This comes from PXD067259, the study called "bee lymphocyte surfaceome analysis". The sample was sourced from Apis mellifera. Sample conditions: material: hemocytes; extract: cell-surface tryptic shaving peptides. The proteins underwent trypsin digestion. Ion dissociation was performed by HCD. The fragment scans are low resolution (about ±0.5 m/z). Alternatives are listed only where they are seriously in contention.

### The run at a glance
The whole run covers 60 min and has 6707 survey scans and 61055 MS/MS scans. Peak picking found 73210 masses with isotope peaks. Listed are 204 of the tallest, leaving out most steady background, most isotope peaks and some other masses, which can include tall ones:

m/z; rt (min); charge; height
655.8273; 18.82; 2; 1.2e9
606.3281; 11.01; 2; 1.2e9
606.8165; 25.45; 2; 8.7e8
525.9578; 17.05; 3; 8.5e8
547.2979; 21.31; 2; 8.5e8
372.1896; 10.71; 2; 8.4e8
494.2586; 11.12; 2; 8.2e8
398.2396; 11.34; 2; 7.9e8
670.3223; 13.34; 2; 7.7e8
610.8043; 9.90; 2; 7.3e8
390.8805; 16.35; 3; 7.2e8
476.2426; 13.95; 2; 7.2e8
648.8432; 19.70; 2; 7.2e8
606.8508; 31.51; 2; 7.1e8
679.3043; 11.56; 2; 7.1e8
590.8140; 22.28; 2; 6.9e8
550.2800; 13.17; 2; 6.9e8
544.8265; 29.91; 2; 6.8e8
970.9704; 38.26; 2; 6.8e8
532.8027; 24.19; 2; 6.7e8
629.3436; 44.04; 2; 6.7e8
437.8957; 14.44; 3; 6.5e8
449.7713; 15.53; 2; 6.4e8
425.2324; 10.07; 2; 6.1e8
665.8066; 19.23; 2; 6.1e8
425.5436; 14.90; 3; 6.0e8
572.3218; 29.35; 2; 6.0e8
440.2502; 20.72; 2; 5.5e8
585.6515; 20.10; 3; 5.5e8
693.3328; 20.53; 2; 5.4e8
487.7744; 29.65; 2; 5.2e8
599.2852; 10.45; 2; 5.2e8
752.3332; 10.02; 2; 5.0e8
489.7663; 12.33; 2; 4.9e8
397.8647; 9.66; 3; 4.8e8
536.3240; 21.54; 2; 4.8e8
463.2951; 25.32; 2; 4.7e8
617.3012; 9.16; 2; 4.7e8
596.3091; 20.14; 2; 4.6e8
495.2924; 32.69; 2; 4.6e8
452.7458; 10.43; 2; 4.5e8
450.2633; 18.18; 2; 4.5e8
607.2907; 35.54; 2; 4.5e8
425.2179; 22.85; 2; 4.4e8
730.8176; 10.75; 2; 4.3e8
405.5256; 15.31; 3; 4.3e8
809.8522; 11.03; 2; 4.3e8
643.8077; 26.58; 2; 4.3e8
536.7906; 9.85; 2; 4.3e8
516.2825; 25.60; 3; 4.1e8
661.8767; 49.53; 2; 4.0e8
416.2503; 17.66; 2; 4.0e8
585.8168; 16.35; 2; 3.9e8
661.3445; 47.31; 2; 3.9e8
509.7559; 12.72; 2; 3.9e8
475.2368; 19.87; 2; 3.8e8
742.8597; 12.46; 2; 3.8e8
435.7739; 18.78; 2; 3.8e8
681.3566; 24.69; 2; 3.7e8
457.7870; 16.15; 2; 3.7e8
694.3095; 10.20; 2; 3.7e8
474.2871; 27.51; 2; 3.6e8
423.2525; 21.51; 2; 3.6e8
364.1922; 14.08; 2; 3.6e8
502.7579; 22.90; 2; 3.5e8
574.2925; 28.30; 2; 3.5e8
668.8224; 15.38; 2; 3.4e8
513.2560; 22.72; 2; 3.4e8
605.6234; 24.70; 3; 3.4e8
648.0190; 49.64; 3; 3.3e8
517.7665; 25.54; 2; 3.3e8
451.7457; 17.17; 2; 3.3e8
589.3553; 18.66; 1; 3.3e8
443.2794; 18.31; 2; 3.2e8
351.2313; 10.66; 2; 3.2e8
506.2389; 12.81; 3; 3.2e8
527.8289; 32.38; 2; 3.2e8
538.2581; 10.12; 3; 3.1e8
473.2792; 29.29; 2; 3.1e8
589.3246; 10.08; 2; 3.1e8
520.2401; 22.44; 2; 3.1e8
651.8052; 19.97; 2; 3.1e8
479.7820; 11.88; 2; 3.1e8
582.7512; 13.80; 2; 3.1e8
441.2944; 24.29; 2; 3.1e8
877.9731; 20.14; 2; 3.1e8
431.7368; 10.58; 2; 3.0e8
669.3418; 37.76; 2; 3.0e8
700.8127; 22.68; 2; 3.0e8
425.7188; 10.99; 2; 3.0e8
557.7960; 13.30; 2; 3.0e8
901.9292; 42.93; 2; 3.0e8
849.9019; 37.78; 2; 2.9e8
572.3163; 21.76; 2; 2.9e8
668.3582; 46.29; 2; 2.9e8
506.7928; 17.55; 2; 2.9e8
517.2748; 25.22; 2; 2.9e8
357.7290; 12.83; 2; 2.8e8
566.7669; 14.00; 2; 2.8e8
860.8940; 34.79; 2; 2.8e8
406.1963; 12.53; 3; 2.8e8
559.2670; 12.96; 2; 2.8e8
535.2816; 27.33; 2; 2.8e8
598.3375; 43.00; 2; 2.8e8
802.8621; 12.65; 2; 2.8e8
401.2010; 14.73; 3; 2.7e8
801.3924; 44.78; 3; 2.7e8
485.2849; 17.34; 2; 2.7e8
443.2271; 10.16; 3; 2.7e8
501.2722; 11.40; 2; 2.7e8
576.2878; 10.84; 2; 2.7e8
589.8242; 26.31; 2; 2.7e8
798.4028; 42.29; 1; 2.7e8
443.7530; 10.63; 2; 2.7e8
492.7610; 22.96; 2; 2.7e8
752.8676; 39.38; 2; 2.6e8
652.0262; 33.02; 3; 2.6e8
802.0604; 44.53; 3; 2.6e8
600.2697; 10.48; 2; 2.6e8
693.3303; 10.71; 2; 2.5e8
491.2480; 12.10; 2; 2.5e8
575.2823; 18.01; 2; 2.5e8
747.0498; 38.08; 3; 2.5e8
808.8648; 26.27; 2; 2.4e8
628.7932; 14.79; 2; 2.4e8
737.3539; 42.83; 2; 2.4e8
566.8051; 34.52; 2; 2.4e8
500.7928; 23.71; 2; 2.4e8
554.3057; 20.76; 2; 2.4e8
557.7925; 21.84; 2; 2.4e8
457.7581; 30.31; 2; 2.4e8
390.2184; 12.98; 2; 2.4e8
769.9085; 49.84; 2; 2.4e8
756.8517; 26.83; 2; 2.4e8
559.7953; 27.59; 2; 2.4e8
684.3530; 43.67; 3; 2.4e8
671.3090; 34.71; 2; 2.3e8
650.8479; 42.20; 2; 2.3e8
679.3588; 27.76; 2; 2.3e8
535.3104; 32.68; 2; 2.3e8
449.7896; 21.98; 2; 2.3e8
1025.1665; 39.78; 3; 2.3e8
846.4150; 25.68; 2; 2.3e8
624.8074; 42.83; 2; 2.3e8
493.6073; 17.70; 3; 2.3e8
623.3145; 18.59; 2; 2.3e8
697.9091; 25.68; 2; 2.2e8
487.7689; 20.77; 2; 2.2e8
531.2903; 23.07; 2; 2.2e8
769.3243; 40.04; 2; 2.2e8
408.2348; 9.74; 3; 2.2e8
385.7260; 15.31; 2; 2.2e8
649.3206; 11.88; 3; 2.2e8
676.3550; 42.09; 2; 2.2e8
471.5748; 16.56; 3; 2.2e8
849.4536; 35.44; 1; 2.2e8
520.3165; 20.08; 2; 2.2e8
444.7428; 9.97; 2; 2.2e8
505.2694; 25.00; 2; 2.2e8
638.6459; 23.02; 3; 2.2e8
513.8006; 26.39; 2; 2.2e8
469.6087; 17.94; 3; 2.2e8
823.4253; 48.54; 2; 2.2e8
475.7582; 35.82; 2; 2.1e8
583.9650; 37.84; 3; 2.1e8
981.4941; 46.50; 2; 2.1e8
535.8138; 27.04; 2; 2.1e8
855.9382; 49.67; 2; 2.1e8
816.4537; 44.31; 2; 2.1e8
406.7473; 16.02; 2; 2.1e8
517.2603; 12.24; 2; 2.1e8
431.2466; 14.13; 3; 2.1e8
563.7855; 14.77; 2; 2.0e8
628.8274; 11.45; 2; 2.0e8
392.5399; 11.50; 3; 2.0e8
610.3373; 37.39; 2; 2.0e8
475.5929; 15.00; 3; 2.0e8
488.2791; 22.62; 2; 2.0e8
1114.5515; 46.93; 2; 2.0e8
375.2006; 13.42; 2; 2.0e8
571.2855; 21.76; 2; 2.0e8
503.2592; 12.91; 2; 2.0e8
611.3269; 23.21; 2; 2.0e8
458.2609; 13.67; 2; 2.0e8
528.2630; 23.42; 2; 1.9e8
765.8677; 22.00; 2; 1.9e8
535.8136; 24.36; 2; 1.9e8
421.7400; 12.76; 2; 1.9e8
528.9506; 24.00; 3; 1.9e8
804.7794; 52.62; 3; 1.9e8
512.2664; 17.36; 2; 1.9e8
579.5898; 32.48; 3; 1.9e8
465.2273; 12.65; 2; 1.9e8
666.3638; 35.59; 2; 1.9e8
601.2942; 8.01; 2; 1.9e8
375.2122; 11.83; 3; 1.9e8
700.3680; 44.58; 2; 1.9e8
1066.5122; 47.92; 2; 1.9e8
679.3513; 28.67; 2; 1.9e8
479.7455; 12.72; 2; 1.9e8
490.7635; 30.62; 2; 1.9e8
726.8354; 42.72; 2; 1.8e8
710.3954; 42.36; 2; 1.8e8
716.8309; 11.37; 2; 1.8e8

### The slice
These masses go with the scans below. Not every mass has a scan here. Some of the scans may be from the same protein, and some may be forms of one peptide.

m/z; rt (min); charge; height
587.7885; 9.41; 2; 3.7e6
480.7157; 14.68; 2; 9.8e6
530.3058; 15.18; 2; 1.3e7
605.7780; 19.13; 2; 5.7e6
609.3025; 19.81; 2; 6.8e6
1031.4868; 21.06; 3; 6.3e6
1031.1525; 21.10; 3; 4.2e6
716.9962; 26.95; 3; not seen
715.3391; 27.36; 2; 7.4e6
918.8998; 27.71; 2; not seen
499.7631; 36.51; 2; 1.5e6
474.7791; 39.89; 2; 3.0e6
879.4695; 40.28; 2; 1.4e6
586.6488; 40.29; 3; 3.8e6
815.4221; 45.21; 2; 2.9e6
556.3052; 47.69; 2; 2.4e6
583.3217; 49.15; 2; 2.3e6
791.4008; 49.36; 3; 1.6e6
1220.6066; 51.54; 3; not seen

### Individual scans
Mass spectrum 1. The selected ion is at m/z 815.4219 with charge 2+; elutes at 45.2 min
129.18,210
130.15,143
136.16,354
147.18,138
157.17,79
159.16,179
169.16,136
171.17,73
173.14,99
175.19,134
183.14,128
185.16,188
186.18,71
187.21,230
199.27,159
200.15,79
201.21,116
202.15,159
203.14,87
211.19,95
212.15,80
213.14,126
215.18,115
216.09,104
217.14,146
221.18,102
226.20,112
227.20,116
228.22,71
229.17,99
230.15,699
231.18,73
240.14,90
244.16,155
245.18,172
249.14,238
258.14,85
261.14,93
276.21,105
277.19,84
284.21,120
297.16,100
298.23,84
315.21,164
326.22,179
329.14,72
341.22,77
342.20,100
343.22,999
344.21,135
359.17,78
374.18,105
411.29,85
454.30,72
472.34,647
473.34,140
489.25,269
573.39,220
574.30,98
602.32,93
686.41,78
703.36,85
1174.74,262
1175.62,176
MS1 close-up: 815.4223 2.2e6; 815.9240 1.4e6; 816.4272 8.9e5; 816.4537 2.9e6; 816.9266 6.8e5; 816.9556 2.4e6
Sequences that fit: {"NDILPFEDITPVEK": "99%"}
Marked peaks: 129.18 [y1-18], 147.18 [y1], 202.15 [a2], 213.14 [b2-17], 230.15 [b2], 276.21 [y2], 315.21 [a3], 326.22 [b3-17], 343.22 [b3], 454.30 [y4-18], 472.34 [y4], 473.34 [y4 M+1], 573.39 [y5], 574.30 [y5 M+1], 686.41 [y6], 1174.74 [y10], 1175.62 [y10 M+1]

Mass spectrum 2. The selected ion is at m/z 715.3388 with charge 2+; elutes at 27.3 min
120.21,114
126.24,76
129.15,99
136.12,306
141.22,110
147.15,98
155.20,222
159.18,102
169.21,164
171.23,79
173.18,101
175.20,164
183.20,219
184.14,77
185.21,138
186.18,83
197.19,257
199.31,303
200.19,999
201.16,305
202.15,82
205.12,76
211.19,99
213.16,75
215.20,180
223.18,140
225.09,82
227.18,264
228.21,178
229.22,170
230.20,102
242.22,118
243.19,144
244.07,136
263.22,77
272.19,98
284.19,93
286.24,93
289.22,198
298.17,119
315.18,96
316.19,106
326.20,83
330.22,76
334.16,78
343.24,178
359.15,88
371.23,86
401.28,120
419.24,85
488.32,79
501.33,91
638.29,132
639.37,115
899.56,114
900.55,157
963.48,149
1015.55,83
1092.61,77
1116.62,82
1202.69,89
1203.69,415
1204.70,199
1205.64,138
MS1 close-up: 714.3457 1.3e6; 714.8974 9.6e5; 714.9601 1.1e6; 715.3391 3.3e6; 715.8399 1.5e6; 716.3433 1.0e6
Sequences that fit: {"NISTDNFGTTFGR": "90%"}
Marked peaks: 120.21 [F immonium], 175.20 [y1], 200.19 [a2], 211.19 [b2-17], 215.20 [y2-17], 298.17 [b3-17], 315.18 [b3], 638.29 [y6], 899.56 [y8], 1202.69 [y11]

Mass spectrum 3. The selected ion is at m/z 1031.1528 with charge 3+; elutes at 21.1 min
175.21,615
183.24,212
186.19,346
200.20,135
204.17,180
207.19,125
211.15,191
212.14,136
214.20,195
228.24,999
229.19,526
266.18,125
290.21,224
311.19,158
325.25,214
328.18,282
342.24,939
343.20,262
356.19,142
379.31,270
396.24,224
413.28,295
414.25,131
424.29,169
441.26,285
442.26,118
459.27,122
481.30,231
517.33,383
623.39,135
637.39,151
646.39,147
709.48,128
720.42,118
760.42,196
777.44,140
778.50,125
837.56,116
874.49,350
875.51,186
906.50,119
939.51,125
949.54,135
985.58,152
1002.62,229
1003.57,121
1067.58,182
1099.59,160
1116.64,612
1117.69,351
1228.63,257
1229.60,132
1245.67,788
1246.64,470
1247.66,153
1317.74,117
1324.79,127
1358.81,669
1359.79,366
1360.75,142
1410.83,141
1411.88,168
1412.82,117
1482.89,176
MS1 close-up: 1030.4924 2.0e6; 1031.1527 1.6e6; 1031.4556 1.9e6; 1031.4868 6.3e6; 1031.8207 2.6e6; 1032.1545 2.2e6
Sequences that fit: {"INNVQDTNIHQENNVIENQNNENIDR": "99%"}
Marked peaks: 175.21 [y1], 200.20 [a2], 211.15 [b2-17], 228.24 [b2], 290.21 [y2], 325.25 [b3-17], 342.24 [b3], 424.29 [b4-17], 441.26 [b4], 442.26 [b4 M+1], 517.33 [y4], 623.39 [y10(2+)], 646.39 [y5], 760.42 [y6], 777.44 [y13-18(2+)], 874.49 [y7], 875.51 [y7 M+1], 985.58 [y8-17], 1002.62 [y8], 1003.57 [y8 M+1], 1099.59 [y9-17], 1116.64 [y9], 1117.69 [y9 M+1], 1228.63 [y10-17], 1229.60 [y10-17 M+1], 1245.67 [y10], 1246.64 [y10 M+1], 1358.81 [y11], 1359.79 [y11 M+1]

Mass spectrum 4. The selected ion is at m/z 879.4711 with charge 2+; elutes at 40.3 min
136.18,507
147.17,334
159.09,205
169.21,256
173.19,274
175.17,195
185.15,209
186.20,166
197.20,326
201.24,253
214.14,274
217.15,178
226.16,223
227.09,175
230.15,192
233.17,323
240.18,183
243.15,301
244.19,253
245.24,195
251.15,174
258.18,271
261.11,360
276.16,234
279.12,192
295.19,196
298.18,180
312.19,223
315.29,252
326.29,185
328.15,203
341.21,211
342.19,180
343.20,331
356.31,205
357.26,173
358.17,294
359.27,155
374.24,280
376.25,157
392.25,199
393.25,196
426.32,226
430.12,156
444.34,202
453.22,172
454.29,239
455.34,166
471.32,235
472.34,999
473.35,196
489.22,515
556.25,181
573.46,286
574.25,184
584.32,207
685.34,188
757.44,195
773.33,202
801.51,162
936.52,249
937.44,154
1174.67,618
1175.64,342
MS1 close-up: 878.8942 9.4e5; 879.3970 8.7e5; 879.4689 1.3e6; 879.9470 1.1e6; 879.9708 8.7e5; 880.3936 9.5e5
Compared with scan 1, this peptide measures about 128.10 Da heavier. Recurring here: that scan's y1, y2, y4, y5 and y10. Moved by the same mass: scan 1's b2 to 358.17 (b3 here), b3 to 471.32 (b4 here).
Sequences that fit: {"KNDILPFEDITPVEK": "99%"}
Marked peaks: 147.17 [y1], 226.16 [b2-17], 243.15 [b2], 258.18 [y2-18], 276.16 [y2], 341.21 [b3-17], 358.17 [b3], 453.22 [b4-18], 454.29 [b4-17 or y4-18], 471.32 [b4], 472.34 [y4], 473.35 [y4 M+1], 573.46 [y5], 584.32 [b5], 801.51 [y7], 1174.67 [y10], 1175.64 [y10 M+1]

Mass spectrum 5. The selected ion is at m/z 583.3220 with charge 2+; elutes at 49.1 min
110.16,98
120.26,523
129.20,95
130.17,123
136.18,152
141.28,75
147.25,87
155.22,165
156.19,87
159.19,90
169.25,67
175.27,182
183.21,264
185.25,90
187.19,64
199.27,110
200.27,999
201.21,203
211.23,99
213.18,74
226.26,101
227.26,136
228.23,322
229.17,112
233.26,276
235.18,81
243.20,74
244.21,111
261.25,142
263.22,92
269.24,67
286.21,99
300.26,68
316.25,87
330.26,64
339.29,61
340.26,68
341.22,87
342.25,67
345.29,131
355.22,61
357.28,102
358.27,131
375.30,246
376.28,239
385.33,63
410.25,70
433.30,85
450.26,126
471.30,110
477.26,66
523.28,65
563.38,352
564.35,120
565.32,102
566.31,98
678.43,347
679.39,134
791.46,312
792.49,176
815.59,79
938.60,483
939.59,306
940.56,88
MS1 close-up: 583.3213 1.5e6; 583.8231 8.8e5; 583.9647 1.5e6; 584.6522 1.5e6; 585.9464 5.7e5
Sequences that fit: {"NLFIDIFQR": "95%"}
Marked peaks: 120.26 [F immonium], 175.27 [y1], 200.27 [a2], 211.23 [b2-17], 228.23 [b2], 286.21 [y2-17], 357.28 [b3-18], 358.27 [b3-17], 375.30 [b3], 433.30 [y3-17], 450.26 [y3], 471.30 [b4-17], 563.38 [y4], 564.35 [y4 M+1], 678.43 [y5], 679.39 [y5 M+1], 791.46 [y6], 792.49 [y6 M+1], 938.60 [y7], 939.59 [y7 M+1]

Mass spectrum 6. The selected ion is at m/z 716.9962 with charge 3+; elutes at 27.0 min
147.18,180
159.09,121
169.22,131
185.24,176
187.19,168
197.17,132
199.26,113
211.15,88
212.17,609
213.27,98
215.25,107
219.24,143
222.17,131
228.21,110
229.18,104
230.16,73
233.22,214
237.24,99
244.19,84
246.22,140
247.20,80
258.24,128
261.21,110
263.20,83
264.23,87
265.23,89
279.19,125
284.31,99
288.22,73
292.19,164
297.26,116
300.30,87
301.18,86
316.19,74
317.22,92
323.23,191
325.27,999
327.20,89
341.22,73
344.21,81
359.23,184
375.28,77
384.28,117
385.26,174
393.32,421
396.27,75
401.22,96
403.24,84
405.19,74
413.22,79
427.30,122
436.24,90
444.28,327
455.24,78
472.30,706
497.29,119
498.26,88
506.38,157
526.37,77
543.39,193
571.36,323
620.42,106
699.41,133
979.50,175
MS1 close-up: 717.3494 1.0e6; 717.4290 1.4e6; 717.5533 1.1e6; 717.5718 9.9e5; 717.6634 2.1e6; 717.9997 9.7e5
Sequences that fit: {"FVHTNWTGHGGNVSASTYDV": "75%"}
Marked peaks: 159.09 [W immonium], 219.24 [a2], 233.22 [y2], 300.30 [b5(2+)], 384.28 [b3], 393.32 [b6(2+)], 396.27 [y3], 472.30 [b8(2+)], 497.29 [y4], 526.37 [y11-18(2+)], 571.36 [a5]

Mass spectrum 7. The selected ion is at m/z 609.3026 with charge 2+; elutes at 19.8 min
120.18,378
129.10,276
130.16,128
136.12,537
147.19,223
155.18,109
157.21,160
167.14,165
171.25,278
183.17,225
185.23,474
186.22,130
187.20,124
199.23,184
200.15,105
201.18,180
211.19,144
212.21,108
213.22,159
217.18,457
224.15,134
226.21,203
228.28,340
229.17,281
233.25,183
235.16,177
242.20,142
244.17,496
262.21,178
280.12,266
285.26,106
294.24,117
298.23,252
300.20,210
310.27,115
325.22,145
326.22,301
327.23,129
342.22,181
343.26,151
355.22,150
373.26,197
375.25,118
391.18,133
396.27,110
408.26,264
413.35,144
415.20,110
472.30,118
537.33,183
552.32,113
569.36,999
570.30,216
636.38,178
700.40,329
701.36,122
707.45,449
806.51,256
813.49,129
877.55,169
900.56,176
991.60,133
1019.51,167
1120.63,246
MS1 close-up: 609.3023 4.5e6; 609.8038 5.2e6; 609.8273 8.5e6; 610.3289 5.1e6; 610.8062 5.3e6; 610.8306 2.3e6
Sequences that fit: {"YGPSLMPGGNPK": "99%"}
Marked peaks: 129.10 [y1-18], 147.19 [y1], 226.21 [y2-18], 244.17 [y2], 285.26 [y6(2+)], 300.20 [b3-18], 415.20 [y4], 472.30 [y5], 552.32 [y6-17], 569.36 [y6], 570.30 [y6 M+1], 700.40 [y7], 701.36 [y7 M+1], 813.49 [y8], 900.56 [y9]

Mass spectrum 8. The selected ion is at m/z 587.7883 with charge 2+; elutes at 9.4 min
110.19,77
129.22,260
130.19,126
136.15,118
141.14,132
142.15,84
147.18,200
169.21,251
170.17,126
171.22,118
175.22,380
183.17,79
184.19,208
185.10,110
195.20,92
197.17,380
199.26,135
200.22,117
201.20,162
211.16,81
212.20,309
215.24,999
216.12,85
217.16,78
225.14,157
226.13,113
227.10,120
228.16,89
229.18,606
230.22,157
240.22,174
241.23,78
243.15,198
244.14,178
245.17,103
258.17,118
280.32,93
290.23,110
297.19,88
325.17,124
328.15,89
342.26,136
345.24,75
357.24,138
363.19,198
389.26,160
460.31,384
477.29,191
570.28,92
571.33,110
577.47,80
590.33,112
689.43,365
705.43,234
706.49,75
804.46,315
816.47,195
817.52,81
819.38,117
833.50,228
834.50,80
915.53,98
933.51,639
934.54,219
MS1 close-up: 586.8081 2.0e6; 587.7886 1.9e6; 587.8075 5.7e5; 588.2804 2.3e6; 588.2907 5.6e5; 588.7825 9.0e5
Sequences that fit: {"NNIQDINSEK": "99%"}
Marked peaks: 129.22 [y1-18], 147.18 [y1], 201.20 [a2], 211.16 [b2-18], 212.20 [b2-17], 229.18 [b2], 258.17 [y2-18], 325.17 [b3-17], 342.26 [b3], 345.24 [y3-18], 363.19 [y3], 460.31 [y4-17], 477.29 [y4], 590.33 [y5], 705.43 [y6], 706.49 [y6 M+1], 816.47 [y7-17], 817.52 [y7-17 M+1], 833.50 [y7], 834.50 [y7 M+1]

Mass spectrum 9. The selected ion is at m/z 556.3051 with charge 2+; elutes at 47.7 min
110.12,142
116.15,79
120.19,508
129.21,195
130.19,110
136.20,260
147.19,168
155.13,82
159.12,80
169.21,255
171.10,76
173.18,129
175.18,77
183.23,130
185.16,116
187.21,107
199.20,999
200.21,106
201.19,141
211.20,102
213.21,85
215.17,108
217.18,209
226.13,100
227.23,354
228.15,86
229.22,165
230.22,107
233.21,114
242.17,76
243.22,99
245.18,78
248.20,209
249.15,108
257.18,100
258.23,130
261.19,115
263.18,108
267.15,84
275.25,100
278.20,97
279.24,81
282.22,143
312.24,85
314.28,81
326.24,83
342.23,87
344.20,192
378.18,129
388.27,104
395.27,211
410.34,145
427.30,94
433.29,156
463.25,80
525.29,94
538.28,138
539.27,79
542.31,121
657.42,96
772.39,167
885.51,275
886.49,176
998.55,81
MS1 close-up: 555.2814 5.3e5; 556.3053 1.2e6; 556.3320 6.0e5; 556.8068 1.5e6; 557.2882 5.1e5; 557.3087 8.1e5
Sequences that fit: {"LLLDDFFTK": "99%"}
Marked peaks: 120.19 [F immonium], 129.21 [y1-18], 147.19 [y1], 199.20 [a2], 227.23 [b2], 248.20 [y2], 312.24 [a3], 395.27 [y3], 525.29 [y4-17], 542.31 [y4], 657.42 [y5], 772.39 [y6], 885.51 [y7], 886.49 [y7 M+1], 998.55 [y8]

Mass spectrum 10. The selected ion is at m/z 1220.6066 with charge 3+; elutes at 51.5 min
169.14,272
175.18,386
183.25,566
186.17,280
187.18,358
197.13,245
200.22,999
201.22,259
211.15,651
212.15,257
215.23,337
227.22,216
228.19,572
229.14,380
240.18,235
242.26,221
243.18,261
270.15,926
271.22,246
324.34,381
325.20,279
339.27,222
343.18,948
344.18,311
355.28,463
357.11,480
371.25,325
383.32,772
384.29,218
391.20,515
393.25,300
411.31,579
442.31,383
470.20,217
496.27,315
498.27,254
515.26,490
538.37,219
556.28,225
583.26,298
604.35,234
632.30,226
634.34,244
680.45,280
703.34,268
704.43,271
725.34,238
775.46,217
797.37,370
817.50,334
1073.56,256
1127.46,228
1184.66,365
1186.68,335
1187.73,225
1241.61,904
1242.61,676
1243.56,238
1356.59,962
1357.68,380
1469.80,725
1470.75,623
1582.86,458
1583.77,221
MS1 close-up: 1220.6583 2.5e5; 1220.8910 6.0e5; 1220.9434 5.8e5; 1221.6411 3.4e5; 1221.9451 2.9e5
Sequences that fit: {"AGAAVDAFIEQLVPLLSPGDIIIDGGNSEYQDTDR": "99%"}
Marked peaks: 175.18 [y1], 200.22 [b3], 243.18 [a4 or b6(2+)], 391.20 [y3], 538.37 [b7-18], 556.28 [b7], 634.34 [y5], 703.34 [b8], 797.37 [y6], 1073.56 [b11], 1127.46 [y9], 1184.66 [y10], 1186.68 [b12], 1187.73 [b12 M+1], 1241.61 [y11], 1242.61 [y11 M+1], 1356.59 [y12], 1357.68 [y12 M+1], 1469.80 [y13], 1470.75 [y13 M+1], 1582.86 [y14], 1583.77 [y14 M+1]

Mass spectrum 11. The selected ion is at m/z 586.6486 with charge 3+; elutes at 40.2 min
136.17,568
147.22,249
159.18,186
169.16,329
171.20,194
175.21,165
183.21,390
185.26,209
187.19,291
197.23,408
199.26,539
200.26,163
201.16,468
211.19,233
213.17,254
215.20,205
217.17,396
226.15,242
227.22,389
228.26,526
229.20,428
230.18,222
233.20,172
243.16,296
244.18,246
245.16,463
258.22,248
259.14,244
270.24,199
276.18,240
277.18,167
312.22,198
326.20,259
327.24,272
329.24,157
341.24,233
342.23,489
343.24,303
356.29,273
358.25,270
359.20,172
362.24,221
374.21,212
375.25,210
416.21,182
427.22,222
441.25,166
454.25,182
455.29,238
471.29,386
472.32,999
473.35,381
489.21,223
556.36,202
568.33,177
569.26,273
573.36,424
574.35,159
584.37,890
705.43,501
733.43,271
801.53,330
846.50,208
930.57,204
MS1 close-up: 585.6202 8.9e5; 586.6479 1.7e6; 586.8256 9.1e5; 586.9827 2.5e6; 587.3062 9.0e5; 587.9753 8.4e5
The same neutral mass as scan 4, at another charge and at about the same time. Recurring here: scan 4's b3, b4, b5, y1, y2, y4, y5 and y7.
Sequences that fit: {"KNDILPFEDITPVEK": "99%"}
Marked peaks: 147.22 [y1], 215.20 [a2], 226.15 [b2-17], 243.16 [b2], 258.22 [y2-18], 276.18 [y2], 341.24 [b6(2+) or b3-17], 358.25 [b3], 375.25 [y3], 454.25 [b4-17 or y4-18], 455.29 [y4-17], 471.29 [b4], 472.32 [y4], 473.35 [y4 M+1], 556.36 [y5-17 or a5], 573.36 [y5], 574.35 [y5 M+1], 584.37 [b5], 801.53 [y7], 930.57 [y8]

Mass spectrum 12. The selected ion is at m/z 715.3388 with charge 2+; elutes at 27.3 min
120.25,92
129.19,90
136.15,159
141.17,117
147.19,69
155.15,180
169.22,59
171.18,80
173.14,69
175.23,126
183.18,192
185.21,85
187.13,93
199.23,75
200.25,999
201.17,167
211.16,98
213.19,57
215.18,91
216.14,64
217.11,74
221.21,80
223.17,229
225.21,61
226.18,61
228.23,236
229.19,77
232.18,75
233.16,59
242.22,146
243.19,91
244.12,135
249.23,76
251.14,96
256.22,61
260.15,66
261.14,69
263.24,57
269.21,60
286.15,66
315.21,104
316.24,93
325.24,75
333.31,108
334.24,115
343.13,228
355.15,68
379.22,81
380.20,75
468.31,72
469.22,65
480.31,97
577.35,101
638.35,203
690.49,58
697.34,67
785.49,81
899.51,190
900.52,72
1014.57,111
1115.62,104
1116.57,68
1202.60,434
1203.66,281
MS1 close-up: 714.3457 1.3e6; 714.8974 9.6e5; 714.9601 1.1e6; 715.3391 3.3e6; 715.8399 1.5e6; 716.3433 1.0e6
Same precursor as scan 2 and at about the same time. The peaks in common include that scan's b3, y1, y6, y8 and y11.
Sequences that fit: {"NISTDNFGTTFGR": "99%"}
Marked peaks: 120.25 [F immonium], 175.23 [y1], 200.25 [a2], 211.16 [b2-17], 215.18 [y2-17], 228.23 [b2], 232.18 [y2], 315.21 [b3], 379.22 [y3], 480.31 [y4], 638.35 [y6], 785.49 [y7], 899.51 [y8], 900.52 [y8 M+1], 1014.57 [y9], 1115.62 [y10], 1116.57 [y10 M+1], 1202.60 [y11], 1203.66 [y11 M+1]

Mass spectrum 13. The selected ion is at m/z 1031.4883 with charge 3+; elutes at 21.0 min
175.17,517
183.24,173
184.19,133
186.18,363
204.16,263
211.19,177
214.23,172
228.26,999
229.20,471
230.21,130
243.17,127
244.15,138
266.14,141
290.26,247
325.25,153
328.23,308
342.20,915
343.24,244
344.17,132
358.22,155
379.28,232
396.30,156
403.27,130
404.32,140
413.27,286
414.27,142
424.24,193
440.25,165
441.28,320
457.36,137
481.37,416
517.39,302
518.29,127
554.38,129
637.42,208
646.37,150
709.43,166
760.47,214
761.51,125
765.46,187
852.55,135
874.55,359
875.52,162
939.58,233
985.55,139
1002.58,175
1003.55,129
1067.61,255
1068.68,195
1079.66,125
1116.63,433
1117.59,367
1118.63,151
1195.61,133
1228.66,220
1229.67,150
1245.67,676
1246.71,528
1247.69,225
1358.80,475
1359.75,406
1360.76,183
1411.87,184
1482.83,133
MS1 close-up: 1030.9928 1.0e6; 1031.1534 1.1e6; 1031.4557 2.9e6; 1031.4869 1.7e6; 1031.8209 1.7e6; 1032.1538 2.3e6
Sequences that fit: {"INNVQDTNIHQENNVIENQNNENIDR as its M+1 isotope": "95%"}
Marked peaks: 175.17 [y1], 211.19 [b2-17], 228.26 [b2], 290.26 [y2], 325.25 [b3-17], 342.20 [b3], 403.27 [y3], 424.24 [b4-17], 441.28 [b4], 517.39 [y4], 518.29 [y4 M+1], 646.37 [y5], 760.47 [y6], 761.51 [y6 M+1], 874.55 [y7], 875.52 [y7 M+1], 985.55 [y8-17], 1002.58 [y8], 1003.55 [y8 M+1], 1116.63 [y9], 1117.59 [y9 M+1], 1228.66 [y10-17], 1229.67 [y10-17 M+1], 1245.67 [y10], 1246.71 [y10 M+1], 1358.80 [y11], 1359.75 [y11 M+1]

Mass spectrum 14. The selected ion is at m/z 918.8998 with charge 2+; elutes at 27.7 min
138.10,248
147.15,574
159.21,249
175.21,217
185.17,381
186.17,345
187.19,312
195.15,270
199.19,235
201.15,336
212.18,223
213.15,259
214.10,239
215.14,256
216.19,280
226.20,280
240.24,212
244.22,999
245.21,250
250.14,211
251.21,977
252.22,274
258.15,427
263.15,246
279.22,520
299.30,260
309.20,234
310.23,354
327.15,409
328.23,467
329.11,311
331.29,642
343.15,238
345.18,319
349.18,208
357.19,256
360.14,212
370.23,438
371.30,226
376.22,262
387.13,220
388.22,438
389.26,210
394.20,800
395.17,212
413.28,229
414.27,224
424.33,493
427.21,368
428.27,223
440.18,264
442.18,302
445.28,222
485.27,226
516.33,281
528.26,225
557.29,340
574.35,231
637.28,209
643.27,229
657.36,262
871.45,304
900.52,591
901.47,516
Sequences that fit: {"DYDVNETEFSNVNYK": "99%"}
Marked peaks: 147.15 [y1], 251.21 [a2], 279.22 [b2], 310.23 [y2], 376.22 [b3-18], 394.20 [b3], 395.17 [b3 M+1], 424.33 [y3], 637.28 [y5], 871.45 [y7]

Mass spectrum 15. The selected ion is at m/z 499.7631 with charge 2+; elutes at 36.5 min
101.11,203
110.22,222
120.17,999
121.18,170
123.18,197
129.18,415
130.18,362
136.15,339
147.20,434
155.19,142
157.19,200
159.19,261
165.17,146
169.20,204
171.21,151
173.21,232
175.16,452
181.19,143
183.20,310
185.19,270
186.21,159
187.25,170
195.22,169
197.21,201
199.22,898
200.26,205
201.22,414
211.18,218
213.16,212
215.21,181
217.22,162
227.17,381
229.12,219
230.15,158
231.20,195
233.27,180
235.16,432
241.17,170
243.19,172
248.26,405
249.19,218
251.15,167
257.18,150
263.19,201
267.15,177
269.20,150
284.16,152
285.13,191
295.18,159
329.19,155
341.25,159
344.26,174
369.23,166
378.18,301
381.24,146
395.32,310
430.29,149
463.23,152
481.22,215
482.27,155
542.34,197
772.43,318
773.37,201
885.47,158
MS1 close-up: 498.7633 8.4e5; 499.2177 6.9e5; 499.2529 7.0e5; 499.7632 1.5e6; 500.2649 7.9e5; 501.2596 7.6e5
Against scan 9, this peptide measures about 113.08 Da lighter. Shared peaks include that scan's b2, y1, y2, y3, y4, y6 and y7.
Sequences that fit: {"LLDDFFTK": "99%"}
Marked peaks: 120.17 [F immonium], 129.18 [y1-18], 147.20 [y1], 199.22 [a2], 227.17 [b2], 231.20 [y2-17], 248.26 [y2], 329.19 [y5(2+)], 395.32 [y3], 542.34 [y4], 772.43 [y6], 773.37 [y6 M+1], 885.47 [y7]

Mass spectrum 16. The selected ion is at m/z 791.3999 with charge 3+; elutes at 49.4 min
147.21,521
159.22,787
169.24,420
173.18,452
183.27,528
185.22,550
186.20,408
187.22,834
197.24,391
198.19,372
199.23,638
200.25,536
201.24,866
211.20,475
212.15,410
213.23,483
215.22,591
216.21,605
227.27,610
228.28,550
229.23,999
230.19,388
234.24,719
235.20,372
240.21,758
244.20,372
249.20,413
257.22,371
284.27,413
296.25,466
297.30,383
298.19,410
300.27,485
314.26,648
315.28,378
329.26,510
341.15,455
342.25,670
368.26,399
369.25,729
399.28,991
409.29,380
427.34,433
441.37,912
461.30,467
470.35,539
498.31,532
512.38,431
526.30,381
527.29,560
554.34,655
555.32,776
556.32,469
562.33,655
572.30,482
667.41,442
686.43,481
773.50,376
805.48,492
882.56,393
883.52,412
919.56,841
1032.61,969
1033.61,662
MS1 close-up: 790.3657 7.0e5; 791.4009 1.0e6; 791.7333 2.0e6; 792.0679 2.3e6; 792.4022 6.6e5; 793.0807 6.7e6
Sequences that fit: {"QQEWINTVNNILNNETNLSK": "90%"}
Marked peaks: 147.21 [y1], 159.22 [W immonium], 229.23 [a2], 234.24 [y2], 257.22 [b2], 461.30 [y4], 562.33 [y5], 572.30 [b4], 805.48 [y7], 919.56 [y8], 1032.61 [y9], 1033.61 [y9 M+1]

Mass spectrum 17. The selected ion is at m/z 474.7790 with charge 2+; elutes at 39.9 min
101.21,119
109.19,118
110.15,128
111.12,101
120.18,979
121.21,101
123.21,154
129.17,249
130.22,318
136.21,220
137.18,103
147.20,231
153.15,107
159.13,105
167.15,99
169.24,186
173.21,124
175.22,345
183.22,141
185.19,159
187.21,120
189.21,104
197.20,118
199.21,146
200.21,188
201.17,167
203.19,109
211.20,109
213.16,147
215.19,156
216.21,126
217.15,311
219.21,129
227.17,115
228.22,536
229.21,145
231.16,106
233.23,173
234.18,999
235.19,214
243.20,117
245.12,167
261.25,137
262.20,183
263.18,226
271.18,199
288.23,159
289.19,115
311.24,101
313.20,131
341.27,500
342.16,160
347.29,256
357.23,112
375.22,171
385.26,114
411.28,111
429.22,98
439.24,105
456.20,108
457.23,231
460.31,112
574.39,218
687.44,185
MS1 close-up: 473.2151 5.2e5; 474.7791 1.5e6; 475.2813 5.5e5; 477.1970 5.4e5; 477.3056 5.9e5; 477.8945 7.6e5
Sequences that fit: {"NFLNLLSK": "99%"}
Marked peaks: 120.18 [F immonium], 129.17 [y1-18], 147.20 [y1], 217.15 [y2-17], 234.18 [y2 or a2], 245.12 [b2-17], 262.20 [b2], 347.29 [y3], 357.23 [b3-18], 375.22 [b3], 460.31 [y4], 574.39 [y5], 687.44 [y6]

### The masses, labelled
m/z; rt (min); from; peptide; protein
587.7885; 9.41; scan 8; NNIQDINSEK; Cell growth-regulating nucleolar protein (A0A7M7RBZ3)
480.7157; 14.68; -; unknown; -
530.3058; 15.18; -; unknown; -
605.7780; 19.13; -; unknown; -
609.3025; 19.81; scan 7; YGPSLMPGGNPK; 6-phosphogluconate dehydrogenase, decarboxylating (A0A7M7GZD5)
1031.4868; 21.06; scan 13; INNVQDTNIHQENNVIENQNNENIDR as its M+1 isotope; Cell growth-regulating nucleolar protein (A0A7M7RBZ3)
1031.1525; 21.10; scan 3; INNVQDTNIHQENNVIENQNNENIDR; Cell growth-regulating nucleolar protein (A0A7M7RBZ3)
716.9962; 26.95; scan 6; FVHTNWTGHGGNVSASTYDV (uncertain); 6-phosphogluconate dehydrogenase, decarboxylating (A0A7M7GZD5), if the peptide is right
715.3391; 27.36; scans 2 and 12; NISTDNFGTTFGR; Ribosome production factor 2 homolog (A0A7M7L252)
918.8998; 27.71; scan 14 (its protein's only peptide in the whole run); DYDVNETEFSNVNYK; Mitochondrial import inner membrane translocase subunit Tim29 (A0A7M7G939) (rests on one peptide)
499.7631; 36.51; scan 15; LLDDFFTK; 6-phosphogluconate dehydrogenase, decarboxylating (A0A7M7GZD5)
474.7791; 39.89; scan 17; NFLNLLSK; Cell growth-regulating nucleolar protein (A0A7M7RBZ3)
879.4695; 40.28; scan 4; KNDILPFEDITPVEK; Ribosome production factor 2 homolog (A0A7M7L252)
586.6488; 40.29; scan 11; KNDILPFEDITPVEK; Ribosome production factor 2 homolog (A0A7M7L252)
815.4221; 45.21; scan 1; NDILPFEDITPVEK; Ribosome production factor 2 homolog (A0A7M7L252)
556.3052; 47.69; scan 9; LLLDDFFTK; 6-phosphogluconate dehydrogenase, decarboxylating (A0A7M7GZD5)
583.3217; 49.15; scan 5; NLFIDIFQR; Ribosome production factor 2 homolog (A0A7M7L252)
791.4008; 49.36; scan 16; QQEWINTVNNILNNETNLSK; Cell growth-regulating nucleolar protein (A0A7M7RBZ3)
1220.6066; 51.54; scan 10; AGAAVDAFIEQLVPLLSPGDIIIDGGNSEYQDTDR; 6-phosphogluconate dehydrogenase, decarboxylating (A0A7M7GZD5)

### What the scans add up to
- Scans 1, 2, 4, 5, 11 and 12: 4 peptides of Ribosome production factor 2 homolog (LOC551311, A0A7M7L252). These scans cover residues 66-80, 161-169 and 253-265 of its 316 residues.
- Scans 3, 8, 13, 16 and 17: 4 peptides of Cell growth-regulating nucleolar protein (551406, A0A7M7RBZ3). These scans cover residues 77-96, 100-107, 148-157 and 169-194 of its 365 residues.
- Scans 7, 9, 10 and 15: 4 peptides of 6-phosphogluconate dehydrogenase, decarboxylating (552712, A0A7M7GZD5). These scans cover residues 79-113, 139-150 and 388-396 of its 482 residues. Scan 6 may belong here too.